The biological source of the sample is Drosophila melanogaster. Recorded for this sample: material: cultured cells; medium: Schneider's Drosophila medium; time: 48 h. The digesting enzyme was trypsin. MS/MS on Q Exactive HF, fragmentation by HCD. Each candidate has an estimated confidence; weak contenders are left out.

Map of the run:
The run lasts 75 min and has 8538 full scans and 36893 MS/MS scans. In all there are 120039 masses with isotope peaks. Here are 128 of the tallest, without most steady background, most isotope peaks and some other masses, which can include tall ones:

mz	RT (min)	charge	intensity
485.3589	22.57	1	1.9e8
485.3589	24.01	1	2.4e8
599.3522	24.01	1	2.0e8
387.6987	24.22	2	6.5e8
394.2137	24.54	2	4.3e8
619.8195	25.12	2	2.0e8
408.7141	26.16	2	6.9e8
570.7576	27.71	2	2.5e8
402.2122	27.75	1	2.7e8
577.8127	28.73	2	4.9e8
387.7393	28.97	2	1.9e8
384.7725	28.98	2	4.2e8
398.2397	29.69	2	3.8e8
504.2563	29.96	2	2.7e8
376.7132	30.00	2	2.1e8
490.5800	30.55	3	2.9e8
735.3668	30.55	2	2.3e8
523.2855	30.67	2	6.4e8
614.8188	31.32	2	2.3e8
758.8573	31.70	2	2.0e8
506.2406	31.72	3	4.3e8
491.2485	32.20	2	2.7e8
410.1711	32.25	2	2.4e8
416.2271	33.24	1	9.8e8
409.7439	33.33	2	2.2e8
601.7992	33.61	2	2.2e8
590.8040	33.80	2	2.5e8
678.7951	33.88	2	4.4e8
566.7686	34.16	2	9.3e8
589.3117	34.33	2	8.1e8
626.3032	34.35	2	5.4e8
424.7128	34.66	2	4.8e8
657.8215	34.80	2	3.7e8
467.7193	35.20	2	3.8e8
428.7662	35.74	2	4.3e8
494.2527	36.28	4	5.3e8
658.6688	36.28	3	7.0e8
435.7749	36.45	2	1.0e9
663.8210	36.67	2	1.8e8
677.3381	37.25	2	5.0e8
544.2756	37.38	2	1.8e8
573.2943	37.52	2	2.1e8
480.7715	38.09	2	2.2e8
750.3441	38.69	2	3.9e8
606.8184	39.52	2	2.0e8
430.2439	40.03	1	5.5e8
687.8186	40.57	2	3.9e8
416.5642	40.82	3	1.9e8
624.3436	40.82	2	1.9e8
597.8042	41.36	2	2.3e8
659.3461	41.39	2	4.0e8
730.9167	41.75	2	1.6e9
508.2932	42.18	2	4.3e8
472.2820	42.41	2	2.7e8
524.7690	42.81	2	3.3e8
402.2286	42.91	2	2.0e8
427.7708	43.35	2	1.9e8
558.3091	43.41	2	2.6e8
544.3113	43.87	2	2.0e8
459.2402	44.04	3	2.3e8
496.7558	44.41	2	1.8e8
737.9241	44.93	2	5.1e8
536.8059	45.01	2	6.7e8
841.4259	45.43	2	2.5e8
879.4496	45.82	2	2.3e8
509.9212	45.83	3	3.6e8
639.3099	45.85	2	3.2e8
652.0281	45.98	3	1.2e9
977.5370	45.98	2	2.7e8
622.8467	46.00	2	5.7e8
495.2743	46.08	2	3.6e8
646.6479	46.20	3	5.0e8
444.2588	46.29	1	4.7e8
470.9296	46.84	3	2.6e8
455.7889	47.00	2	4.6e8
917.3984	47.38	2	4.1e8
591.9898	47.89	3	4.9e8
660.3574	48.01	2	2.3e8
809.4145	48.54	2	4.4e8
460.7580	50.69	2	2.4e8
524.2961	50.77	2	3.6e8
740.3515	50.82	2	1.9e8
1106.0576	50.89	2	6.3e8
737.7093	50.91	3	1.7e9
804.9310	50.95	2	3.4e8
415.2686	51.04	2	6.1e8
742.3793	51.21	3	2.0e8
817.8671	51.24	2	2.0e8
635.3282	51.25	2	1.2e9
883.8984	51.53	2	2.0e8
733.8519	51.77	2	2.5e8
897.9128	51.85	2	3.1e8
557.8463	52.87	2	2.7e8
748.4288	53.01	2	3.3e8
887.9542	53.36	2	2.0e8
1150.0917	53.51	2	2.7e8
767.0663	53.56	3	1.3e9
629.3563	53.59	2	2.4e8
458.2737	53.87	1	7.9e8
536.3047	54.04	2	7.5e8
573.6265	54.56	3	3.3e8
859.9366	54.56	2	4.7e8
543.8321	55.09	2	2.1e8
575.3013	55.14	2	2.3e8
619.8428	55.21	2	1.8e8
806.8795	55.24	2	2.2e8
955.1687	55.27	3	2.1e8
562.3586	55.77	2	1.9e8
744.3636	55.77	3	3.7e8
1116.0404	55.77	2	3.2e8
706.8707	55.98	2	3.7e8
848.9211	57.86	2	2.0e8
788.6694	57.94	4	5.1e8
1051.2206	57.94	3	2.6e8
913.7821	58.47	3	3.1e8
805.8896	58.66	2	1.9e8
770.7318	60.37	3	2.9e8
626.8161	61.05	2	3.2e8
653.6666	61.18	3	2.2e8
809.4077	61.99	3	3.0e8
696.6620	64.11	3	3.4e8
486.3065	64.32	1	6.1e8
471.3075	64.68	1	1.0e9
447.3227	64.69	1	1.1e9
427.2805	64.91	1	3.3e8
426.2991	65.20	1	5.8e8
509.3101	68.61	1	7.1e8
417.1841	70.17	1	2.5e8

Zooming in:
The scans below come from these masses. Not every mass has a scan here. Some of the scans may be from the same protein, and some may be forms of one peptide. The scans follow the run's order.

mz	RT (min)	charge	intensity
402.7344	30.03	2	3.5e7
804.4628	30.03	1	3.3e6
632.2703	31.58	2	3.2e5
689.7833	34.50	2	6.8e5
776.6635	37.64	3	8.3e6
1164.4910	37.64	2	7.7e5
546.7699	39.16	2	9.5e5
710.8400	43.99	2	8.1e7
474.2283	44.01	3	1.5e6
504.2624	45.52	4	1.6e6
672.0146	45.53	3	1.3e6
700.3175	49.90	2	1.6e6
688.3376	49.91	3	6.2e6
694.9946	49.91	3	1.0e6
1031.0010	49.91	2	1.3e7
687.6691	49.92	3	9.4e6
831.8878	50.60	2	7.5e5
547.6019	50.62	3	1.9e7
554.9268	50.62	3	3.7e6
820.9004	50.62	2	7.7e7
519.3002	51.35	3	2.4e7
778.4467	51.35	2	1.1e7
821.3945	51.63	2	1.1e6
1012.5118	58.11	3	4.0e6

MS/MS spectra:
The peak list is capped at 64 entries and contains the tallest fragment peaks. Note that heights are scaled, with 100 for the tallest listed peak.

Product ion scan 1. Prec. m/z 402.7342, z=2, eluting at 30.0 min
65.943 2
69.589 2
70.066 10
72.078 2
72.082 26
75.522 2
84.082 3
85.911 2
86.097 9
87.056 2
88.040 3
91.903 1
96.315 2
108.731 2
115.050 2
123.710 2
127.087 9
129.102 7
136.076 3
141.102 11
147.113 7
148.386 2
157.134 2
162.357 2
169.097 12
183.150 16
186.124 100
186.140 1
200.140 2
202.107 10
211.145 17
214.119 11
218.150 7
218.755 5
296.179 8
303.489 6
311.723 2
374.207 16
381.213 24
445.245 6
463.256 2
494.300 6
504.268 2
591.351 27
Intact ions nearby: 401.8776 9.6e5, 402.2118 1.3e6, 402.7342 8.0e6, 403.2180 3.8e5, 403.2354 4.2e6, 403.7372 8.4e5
Suggested sequence: NVPIYAK (99%)
Fragment assignments: 70.066: imm P, 72.082: imm V, 84.082: imm K-NH3, 86.097: imm L/I, 87.056: a1, 129.102: y1-H2O, 136.076: imm Y, 147.113: y1, 183.150: int PI-CO, 186.124: a2, 200.140: y2-H2O, 211.145: int PI, 214.119: b2, 218.150: y2, 296.179: y5 2+, 374.207: int PIY, 381.213: y3, 445.245: int PIYA, 494.300: y4, 591.351: y5

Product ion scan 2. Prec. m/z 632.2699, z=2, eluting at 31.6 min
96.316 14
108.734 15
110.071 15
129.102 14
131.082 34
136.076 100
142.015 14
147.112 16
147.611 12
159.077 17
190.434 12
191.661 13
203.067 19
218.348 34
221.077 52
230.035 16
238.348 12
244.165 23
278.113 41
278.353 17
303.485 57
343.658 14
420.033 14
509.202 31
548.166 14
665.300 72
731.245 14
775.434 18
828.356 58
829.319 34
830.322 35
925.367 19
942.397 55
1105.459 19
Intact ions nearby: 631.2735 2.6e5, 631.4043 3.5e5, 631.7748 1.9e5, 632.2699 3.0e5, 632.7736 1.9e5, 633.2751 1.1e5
Suggested sequence: SAYNYGVC[+58.0055]NSK (90%)
Fragment assignments: 129.102: y1-H2O, 131.082: a2, 136.076: imm Y, 147.112: y1, 159.077: b2, 278.113: int YN, 509.202: y4, 665.300: y6, 828.356: y7, 925.367: y8-NH3, 942.397: y8, 1105.459: y9

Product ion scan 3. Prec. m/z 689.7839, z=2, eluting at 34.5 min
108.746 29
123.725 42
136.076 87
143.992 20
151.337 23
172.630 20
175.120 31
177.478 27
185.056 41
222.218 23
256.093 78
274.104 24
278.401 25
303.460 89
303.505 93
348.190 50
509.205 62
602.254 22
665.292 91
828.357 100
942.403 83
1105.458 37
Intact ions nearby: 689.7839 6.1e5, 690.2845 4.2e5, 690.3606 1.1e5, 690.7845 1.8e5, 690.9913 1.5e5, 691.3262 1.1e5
Compared with scan 2, the neutral mass is about 115.03 Da heavier. The peaks in common include that scan's y4, y6, y7, y8 and y9. Shifted by that mass: that scan's b2 to 274.104 (b3 here).
Suggested sequence: DSAYNYGVC[+58.0055]NSK (90%)
Fragment assignments: 136.076: imm Y, 185.056: b2-H2O, 256.093: b3-H2O, 274.104: b3, 348.190: y3, 509.205: y4, 665.292: y6, 828.357: y7, 942.403: y8, 1105.458: y9

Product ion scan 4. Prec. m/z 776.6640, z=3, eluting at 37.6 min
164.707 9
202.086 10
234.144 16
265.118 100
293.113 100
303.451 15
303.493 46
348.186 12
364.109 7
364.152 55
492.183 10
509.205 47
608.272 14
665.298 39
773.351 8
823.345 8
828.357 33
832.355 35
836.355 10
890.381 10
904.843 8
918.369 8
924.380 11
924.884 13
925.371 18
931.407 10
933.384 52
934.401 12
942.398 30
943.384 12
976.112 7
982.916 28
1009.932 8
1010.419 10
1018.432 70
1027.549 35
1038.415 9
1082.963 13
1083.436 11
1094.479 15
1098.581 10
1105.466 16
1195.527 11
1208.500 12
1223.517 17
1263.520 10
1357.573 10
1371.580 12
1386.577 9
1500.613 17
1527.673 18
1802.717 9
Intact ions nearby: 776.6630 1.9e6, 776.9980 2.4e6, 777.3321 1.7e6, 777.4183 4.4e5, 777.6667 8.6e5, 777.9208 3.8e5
Relative to scan 3, the neutral mass is about 949.42 Da heavier. Recurring here: scan 3's y3, y4, y6, y7, y8 and y9. Moved by the same mass: that scan's b3 to 1223.517 (b11 here).
Suggested sequence: YEAVSDERDSAYNYGVC[+58.0055]NSK (90%)
Fragment assignments: 234.144: y2, 265.118: a2, 293.113: b2, 348.186: y3, 364.152: b3, 492.183: y4-NH3, 509.205: y4, 608.272: y5, 665.298: y6, 823.345: b14-H2O 2+, 828.357: y7, 832.355: b14 2+, 924.380: y8-H2O, 924.884: y16-NH3 2+, 925.371: y8-NH3, 933.384: y16 2+, 942.398: y8, 982.916: y17 2+, 1009.932: y18-NH3 2+, 1018.432: y18 2+, 1082.963: y19 2+, 1105.466: y9, 1195.527: a11, 1223.517: b11, 1263.520: y11, 1386.577: b12, 1500.613: b13, 1802.717: b16-NH3

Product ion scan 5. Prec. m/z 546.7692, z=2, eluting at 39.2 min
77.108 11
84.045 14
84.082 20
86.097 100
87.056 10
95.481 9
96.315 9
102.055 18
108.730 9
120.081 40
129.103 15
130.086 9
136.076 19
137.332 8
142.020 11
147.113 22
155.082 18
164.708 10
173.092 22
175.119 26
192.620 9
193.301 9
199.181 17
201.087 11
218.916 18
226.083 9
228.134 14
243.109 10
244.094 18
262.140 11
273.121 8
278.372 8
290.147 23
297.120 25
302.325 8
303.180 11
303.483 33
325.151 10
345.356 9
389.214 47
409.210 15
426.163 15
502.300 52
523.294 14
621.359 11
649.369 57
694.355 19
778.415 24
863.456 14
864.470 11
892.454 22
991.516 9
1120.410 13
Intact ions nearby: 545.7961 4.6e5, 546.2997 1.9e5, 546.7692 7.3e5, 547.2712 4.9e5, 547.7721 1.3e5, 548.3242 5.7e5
Suggested sequence: EANEFLVDR (99%)
Fragment assignments: 84.045: imm E-H2O, 86.097: imm L/I, 87.056: imm N, 102.055: a1, 120.081: imm F, 173.092: a2, 175.119: y1, 201.087: b2, 226.083: int NE-H2O, 244.094: int NE, 273.121: y2-NH3, 290.147: y2, 297.120: b3-H2O, 389.214: y3, 426.163: b4-H2O, 502.300: y4, 649.369: y5, 778.415: y6, 892.454: y7

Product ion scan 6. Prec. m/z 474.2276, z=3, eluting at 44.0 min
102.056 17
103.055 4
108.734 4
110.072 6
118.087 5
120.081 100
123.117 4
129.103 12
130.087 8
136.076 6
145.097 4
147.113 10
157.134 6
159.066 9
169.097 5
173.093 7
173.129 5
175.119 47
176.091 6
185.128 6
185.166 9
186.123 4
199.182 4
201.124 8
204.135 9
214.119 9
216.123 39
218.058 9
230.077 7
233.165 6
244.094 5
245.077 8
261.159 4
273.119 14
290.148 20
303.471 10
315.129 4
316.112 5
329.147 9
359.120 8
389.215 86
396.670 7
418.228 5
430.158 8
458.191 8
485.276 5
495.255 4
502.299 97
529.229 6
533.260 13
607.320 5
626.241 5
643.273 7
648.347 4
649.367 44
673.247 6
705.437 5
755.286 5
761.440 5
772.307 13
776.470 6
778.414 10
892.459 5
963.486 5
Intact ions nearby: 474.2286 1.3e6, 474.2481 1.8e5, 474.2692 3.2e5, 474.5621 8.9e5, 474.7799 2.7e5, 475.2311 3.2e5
Compared with scan 5, this peptide measures about 328.14 Da heavier. The peaks in common include scan 5's y1, y2, y3, y4, y5, y6 and y7. Shifted by that mass: scan 5's b2 to 529.229 (b5 here).
Suggested sequence: VNDEANEFLVDR (99%)
Fragment assignments: 102.056: imm E, 120.081: imm F, 175.119: y1, 186.123: a2, 214.119: b2, 230.077: int ND, 233.165: int FL-CO, 244.094: int NE, 245.077: int DE, 261.159: int FL, 273.119: y2-NH3, 290.148: y2, 315.129: int EAN, 316.112: int DEA, 329.147: b3, 359.120: int NDE, 389.215: y3, 430.158: int NDEA, 458.191: b4, 485.276: y4-NH3, 502.299: y4, 529.229: b5, 626.241: b6-NH3, 643.273: b6, 649.367: y5, 755.286: b7-NH3, 772.307: b7, 778.414: y6, 892.459: y7, 963.486: y8

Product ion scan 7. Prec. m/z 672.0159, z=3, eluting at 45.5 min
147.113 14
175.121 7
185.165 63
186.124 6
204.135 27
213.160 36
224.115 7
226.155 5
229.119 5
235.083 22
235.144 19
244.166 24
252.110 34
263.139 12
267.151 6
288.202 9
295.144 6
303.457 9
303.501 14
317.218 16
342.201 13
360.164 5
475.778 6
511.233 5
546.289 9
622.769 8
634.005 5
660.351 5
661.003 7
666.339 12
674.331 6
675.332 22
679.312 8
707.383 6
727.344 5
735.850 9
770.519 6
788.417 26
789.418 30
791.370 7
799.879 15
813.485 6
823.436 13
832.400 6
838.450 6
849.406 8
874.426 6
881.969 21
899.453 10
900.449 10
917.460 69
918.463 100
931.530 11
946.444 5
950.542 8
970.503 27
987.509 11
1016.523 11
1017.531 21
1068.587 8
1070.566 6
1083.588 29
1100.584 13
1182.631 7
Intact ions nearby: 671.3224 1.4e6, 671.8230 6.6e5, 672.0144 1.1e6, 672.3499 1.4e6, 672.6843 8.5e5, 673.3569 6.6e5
Suggested sequence: NHSATHALNHC[+58.0055]LLQVLGK (90%)
Fragment assignments: 147.113: y1, 186.124: y2-H2O, 204.135: y2, 224.115: a2, 235.083: b2-NH3, 252.110: b2, 317.218: y3, 360.164: b7 2+, 511.233: b5, 622.769: b11 2+, 634.005: y17 3+, 666.339: precursor-NH3 3+, 679.312: b12 2+, 727.344: b13-NH3 2+, 735.850: b13 2+, 770.519: y7, 791.370: b14-NH3 2+, 799.879: b14 2+, 832.400: b8, 838.450: y15 2+, 849.406: b15 2+, 881.969: y16 2+, 931.530: y8, 946.444: b9, 1068.587: y9, 1182.631: y10

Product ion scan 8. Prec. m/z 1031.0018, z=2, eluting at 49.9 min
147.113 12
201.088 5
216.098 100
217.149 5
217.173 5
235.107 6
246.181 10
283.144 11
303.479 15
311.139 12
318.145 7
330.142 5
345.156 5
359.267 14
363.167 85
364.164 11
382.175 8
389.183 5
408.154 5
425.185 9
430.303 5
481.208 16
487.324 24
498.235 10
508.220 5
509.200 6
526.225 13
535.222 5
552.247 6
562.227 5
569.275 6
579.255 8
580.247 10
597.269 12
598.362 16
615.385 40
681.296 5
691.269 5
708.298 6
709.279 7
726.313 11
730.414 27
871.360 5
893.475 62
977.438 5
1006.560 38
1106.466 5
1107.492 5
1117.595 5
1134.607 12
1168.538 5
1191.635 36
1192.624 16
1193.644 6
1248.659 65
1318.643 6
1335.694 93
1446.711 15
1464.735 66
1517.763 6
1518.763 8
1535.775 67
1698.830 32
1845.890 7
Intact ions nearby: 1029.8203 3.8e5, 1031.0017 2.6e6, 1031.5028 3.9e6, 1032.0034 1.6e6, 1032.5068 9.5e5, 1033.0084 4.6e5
Suggested sequence: TNFYAESGGQIYDQGALVK (99%)
Fragment assignments: 147.113: y1, 201.088: int AE, 216.098: b2, 235.107: int YA, 246.181: y2, 283.144: int FY-CO, 311.139: int FY, 330.142: int SGGQ, 345.156: b3-H2O, 359.267: y3, 363.167: b3, 382.175: int FYA, 425.185: int NFY, 430.303: y4, 487.324: y5, 498.235: a4, 508.220: b4-H2O, 509.200: b4-NH3, 526.225: b4, 569.275: a5, 579.255: b5-H2O, 580.247: b5-NH3, 597.269: b5, 598.362: y6-NH3, 615.385: y6, 708.298: b6-H2O, 709.279: b6-NH3, 726.313: b6, 730.414: y7, 893.475: y8, 1006.560: y9, 1117.595: y10-NH3, 1134.607: y10, 1168.538: b11, 1191.635: y11, 1248.659: y12, 1335.694: y13, 1446.711: y14-H2O, 1464.735: y14, 1517.763: y15-H2O, 1518.763: y15-H2O isotope, 1535.775: y15, 1698.830: y16, 1845.890: y17

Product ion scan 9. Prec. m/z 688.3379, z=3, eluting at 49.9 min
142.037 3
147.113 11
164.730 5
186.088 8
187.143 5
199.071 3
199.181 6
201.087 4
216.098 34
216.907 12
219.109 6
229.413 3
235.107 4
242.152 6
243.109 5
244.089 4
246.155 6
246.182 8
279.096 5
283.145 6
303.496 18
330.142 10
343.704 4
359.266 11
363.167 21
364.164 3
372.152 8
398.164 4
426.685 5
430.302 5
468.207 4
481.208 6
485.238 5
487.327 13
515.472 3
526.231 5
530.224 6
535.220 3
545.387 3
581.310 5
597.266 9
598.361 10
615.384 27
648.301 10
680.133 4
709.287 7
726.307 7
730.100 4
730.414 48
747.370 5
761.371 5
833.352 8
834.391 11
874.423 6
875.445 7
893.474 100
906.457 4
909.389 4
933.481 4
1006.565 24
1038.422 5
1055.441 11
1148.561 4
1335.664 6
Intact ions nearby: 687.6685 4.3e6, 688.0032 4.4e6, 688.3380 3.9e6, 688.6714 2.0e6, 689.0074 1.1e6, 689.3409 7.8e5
Suggested sequence: TNFYAESGGQIYDQGALVK via the M+2 peak (99%)
Fragment assignments: 147.113: y1, 186.088: int GQ, 199.071: b2-NH3, 201.087: int AE, 216.098: b2, 235.107: int YA, 242.152: int QI, 243.109: int GGQ, 246.182: y2, 279.096: int YD, 330.142: int SGGQ, 359.266: y3, 363.167: b3, 372.152: int DQGA, 430.302: y4, 487.327: y5, 526.231: b4, 597.266: b5, 598.361: y6-NH3, 615.384: y6, 709.287: b6-NH3, 726.307: b6, 730.414: y7, 893.474: y8, 909.389: b9-H2O, 1006.565: y9, 1038.422: b10-NH3, 1055.441: b10

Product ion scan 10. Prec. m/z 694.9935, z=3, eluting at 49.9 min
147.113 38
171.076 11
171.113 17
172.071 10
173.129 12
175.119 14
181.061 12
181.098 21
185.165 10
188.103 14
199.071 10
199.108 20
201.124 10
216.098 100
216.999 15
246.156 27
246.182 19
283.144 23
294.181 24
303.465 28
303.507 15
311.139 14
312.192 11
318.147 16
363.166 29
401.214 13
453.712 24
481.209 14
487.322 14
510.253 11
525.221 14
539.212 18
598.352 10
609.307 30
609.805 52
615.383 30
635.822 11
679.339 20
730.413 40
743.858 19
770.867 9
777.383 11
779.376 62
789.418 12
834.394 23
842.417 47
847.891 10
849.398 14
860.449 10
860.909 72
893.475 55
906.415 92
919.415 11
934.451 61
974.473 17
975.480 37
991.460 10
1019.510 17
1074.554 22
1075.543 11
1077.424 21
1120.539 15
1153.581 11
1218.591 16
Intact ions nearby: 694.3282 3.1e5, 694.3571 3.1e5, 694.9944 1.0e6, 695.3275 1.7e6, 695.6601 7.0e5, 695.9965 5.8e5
Suggested sequence: not identified

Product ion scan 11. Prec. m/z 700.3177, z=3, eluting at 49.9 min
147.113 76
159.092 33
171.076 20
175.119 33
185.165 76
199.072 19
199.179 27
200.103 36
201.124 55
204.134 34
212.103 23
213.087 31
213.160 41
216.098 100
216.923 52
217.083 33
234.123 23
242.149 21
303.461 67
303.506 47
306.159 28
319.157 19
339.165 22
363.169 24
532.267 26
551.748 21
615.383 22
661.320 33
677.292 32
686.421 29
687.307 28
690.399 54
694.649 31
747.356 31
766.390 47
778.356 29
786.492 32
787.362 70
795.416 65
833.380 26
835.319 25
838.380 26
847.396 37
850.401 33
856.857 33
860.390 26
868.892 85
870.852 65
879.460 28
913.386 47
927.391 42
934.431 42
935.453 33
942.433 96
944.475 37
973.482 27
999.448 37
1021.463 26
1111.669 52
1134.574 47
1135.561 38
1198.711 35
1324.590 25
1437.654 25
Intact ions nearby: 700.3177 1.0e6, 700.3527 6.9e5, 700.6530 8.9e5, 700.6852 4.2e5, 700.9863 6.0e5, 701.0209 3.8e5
Suggested sequence: TNFYAESGGQIYDQGALVK and a calcium ion in place of two protons (+37.947 Da), position not fixed by the fragments (40%)
Fragment assignments: 147.113: y1, 199.072: b2-NH3, 216.098: b2, 242.149: int GAL, 363.169: b3, 615.383: y6, 694.649: precursor-NH3 3+, 778.356: y15-H2O 2+, 787.362: y15 2+, 860.390: y16-NH3 2+, 868.892: y16 2+, 927.391: b9, 942.433: y17 2+, 999.448: y18 2+

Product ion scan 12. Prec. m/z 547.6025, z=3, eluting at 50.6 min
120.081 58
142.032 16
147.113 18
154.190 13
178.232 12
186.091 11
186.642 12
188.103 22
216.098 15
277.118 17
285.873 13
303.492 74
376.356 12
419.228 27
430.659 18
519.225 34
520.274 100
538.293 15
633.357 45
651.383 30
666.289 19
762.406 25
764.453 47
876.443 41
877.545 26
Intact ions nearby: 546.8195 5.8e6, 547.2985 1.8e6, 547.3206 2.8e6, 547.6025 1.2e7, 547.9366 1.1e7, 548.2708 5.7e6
Suggested sequence: FENQFVNEITSGQK (99%)
Fragment assignments: 120.081: imm F, 147.113: y1, 277.118: b2, 419.228: y4, 519.225: b4, 520.274: y5, 633.357: y6, 666.289: b5, 762.406: y7, 876.443: y8

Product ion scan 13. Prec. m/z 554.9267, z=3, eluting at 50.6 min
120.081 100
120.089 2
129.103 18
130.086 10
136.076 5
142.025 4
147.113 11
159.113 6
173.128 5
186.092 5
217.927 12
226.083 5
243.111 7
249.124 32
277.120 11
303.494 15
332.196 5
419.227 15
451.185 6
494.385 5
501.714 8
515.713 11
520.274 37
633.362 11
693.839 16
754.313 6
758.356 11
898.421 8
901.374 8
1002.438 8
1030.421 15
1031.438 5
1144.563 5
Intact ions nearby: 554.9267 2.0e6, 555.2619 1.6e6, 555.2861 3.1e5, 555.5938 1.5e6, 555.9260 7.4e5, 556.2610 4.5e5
Against scan 12, this peptide measures about 21.97 Da heavier. Recurring here: that scan's b2, y1, y4, y5 and y6. Shifted by that mass: that scan's y8 to 898.421.
Suggested sequence: FENQFVNEITSGQK with a sodium ion in place of a proton (+21.982 Da); the site is not settled (90%)
Fragment assignments: 120.081: imm F, 129.103: y1-H2O, 130.086: y1-NH3, 147.113: y1, 243.111: int NQ, 249.124: a2, 277.120: b2, 332.196: y3, 419.227: y4, 520.274: y5, 633.362: y6, 693.839: y12 2+, 758.356: y13 2+, 898.421: y8, 1002.438: a8, 1030.421: b8, 1144.563: y10

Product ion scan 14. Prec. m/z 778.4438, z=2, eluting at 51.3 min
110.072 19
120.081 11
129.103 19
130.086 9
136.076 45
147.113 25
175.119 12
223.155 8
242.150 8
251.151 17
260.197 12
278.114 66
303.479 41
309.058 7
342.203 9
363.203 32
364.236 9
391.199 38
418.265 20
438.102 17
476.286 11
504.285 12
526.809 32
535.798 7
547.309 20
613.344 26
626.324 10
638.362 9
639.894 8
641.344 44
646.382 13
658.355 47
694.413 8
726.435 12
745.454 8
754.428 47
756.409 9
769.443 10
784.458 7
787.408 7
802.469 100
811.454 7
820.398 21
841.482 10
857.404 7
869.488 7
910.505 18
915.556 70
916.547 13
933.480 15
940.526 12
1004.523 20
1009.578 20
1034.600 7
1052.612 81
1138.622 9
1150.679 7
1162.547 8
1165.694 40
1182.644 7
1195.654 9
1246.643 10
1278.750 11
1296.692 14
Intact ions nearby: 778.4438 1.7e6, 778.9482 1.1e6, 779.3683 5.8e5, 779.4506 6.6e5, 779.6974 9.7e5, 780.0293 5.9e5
Suggested sequence: GGYILHIGVVEGTLK (99%)
Fragment assignments: 110.072: imm H, 129.103: y1-H2O, 130.086: y1-NH3, 136.076: imm Y, 147.113: y1, 223.155: int LH-CO, 251.151: int LH, 260.197: y2, 278.114: b3, 363.203: a4, 364.236: int ILH, 391.199: b4, 418.265: y4, 476.286: a5, 504.285: b5, 526.809: y10 2+, 547.309: y5, 613.344: a6, 639.894: y12 2+, 641.344: b6, 646.382: y6, 726.435: a7, 745.454: y7, 754.428: b7, 769.443: precursor-H2O 2+, 784.458: y8-H2O, 802.469: y8, 811.454: b8, 910.505: b9, 915.556: y9, 1009.578: b10, 1034.600: y10-H2O, 1052.612: y10, 1138.622: b11, 1165.694: y11, 1195.654: b12, 1296.692: b13

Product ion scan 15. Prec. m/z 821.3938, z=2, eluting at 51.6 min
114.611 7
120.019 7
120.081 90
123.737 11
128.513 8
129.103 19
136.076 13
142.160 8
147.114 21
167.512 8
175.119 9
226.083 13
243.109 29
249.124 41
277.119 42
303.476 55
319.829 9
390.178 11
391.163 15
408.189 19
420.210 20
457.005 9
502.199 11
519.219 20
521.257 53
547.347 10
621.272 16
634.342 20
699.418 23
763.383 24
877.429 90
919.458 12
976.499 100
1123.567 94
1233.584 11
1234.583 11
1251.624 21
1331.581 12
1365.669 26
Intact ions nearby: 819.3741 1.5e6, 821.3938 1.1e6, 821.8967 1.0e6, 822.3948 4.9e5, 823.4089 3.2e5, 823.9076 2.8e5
Relative to scan 12, the neutral mass is about 0.99 Da heavier. Recurring here: scan 12's b2, b4 and y1. Shifted by that mass: that scan's y4 to 420.210, y5 to 521.257, y6 to 634.342, y7 to 763.383, y8 to 877.429.
Suggested sequence: FENQFVNEITSGQ(deam)K (95%)
Fragment assignments: 120.081: imm F, 129.103: y1-H2O, 147.114: y1, 243.109: int NQ, 249.124: a2, 277.119: b2, 390.178: int NQF, 391.163: b3, 420.210: y4, 502.199: b4-NH3, 519.219: b4, 521.257: y5, 634.342: y6, 763.383: y7, 877.429: y8, 976.499: y9, 1123.567: y10, 1251.624: y11, 1365.669: y12

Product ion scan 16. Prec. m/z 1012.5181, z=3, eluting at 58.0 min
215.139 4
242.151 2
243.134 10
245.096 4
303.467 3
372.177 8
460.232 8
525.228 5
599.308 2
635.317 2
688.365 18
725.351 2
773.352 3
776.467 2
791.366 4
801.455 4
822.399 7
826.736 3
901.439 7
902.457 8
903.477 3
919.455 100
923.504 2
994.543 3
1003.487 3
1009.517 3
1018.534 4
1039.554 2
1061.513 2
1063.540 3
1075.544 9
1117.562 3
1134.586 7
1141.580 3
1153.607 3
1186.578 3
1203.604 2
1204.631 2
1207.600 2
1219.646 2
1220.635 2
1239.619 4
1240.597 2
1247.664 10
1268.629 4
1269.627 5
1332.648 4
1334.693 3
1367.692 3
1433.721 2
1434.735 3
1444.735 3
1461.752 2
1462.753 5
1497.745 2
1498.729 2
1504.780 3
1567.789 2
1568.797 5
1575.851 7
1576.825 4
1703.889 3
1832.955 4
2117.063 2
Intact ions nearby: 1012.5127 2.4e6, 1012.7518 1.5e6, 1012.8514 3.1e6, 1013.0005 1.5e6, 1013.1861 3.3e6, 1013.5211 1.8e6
Suggested sequence: IEEINLDVHAISQLQEQGVPPTNDTFK (99%)
Fragment assignments: 215.139: a2, 242.151: int QL, 243.134: b2, 372.177: b3, 460.232: y8 2+, 599.308: b5, 725.351: y6, 822.399: y7, 901.439: y8-H2O, 919.455: y8, 1009.517: b18 2+, 1018.534: y9, 1063.540: b9, 1075.544: y10, 1117.562: b10-NH3, 1134.586: b10, 1186.578: y11-NH3, 1203.604: y11, 1247.664: b11, 1332.648: y12, 1334.693: b12, 1444.735: b13-H2O, 1461.752: y26 2+, 1462.753: b13, 1575.851: b14, 1703.889: b15, 1832.955: b16, 2117.063: b19

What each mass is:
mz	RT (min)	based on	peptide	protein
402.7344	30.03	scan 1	NVPIYAK	AlaRS
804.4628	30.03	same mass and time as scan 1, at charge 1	NVPIYAK	AlaRS
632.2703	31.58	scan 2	SAYNYGVC[+58.0055]NSK	AlaRS
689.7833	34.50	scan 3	DSAYNYGVC[+58.0055]NSK	AlaRS
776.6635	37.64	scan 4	YEAVSDERDSAYNYGVC[+58.0055]NSK	AlaRS
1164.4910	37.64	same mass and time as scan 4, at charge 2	YEAVSDERDSAYNYGVC[+58.0055]NSK	AlaRS
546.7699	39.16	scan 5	EANEFLVDR	AlaRS
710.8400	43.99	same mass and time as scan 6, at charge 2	VNDEANEFLVDR	AlaRS
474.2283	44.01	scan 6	VNDEANEFLVDR	AlaRS
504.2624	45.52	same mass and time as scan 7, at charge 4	NHSATHALNHC[+58.0055]LLQVLGK	AlaRS
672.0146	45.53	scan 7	NHSATHALNHC[+58.0055]LLQVLGK	AlaRS
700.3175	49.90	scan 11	TNFYAESGGQIYDQGALVK with a calcium ion in place of two protons (+37.947 Da) (unlocalised) (only a guess)	AlaRS, if the peptide is right
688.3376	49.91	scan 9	TNFYAESGGQIYDQGALVK via the M+2 peak	AlaRS
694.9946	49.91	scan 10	not assigned	-
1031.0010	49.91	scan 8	TNFYAESGGQIYDQGALVK	AlaRS
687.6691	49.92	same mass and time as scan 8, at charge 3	TNFYAESGGQIYDQGALVK	AlaRS
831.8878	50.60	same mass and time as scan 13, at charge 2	FENQFVNEITSGQK with a sodium ion in place of a proton (+21.982 Da); the site is not settled	AlaRS
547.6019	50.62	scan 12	FENQFVNEITSGQK	AlaRS
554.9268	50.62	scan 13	FENQFVNEITSGQK plus a sodium ion in place of a proton (+21.982 Da), site not determined	AlaRS
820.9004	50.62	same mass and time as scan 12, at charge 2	FENQFVNEITSGQK	AlaRS
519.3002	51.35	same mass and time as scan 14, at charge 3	GGYILHIGVVEGTLK	AlaRS
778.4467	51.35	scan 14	GGYILHIGVVEGTLK	AlaRS
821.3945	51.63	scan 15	FENQFVNEITSGQ(deam)K	AlaRS
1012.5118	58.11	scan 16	IEEINLDVHAISQLQEQGVPPTNDTFK	AlaRS

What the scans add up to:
- Scans 1, 2, 3, 4, 5, 6, 7, 8, 9, 12, 13, 14, 15 and 16: 11 peptides of Alanine--tRNA ligase, cytoplasmic (AlaRS, Q9VLM8). These scans cover residues 459-485, 488-507, 513-526, 534-564, 569-583, 603-620 and 663-669 of its 966 residues. Scan 11 may belong here too.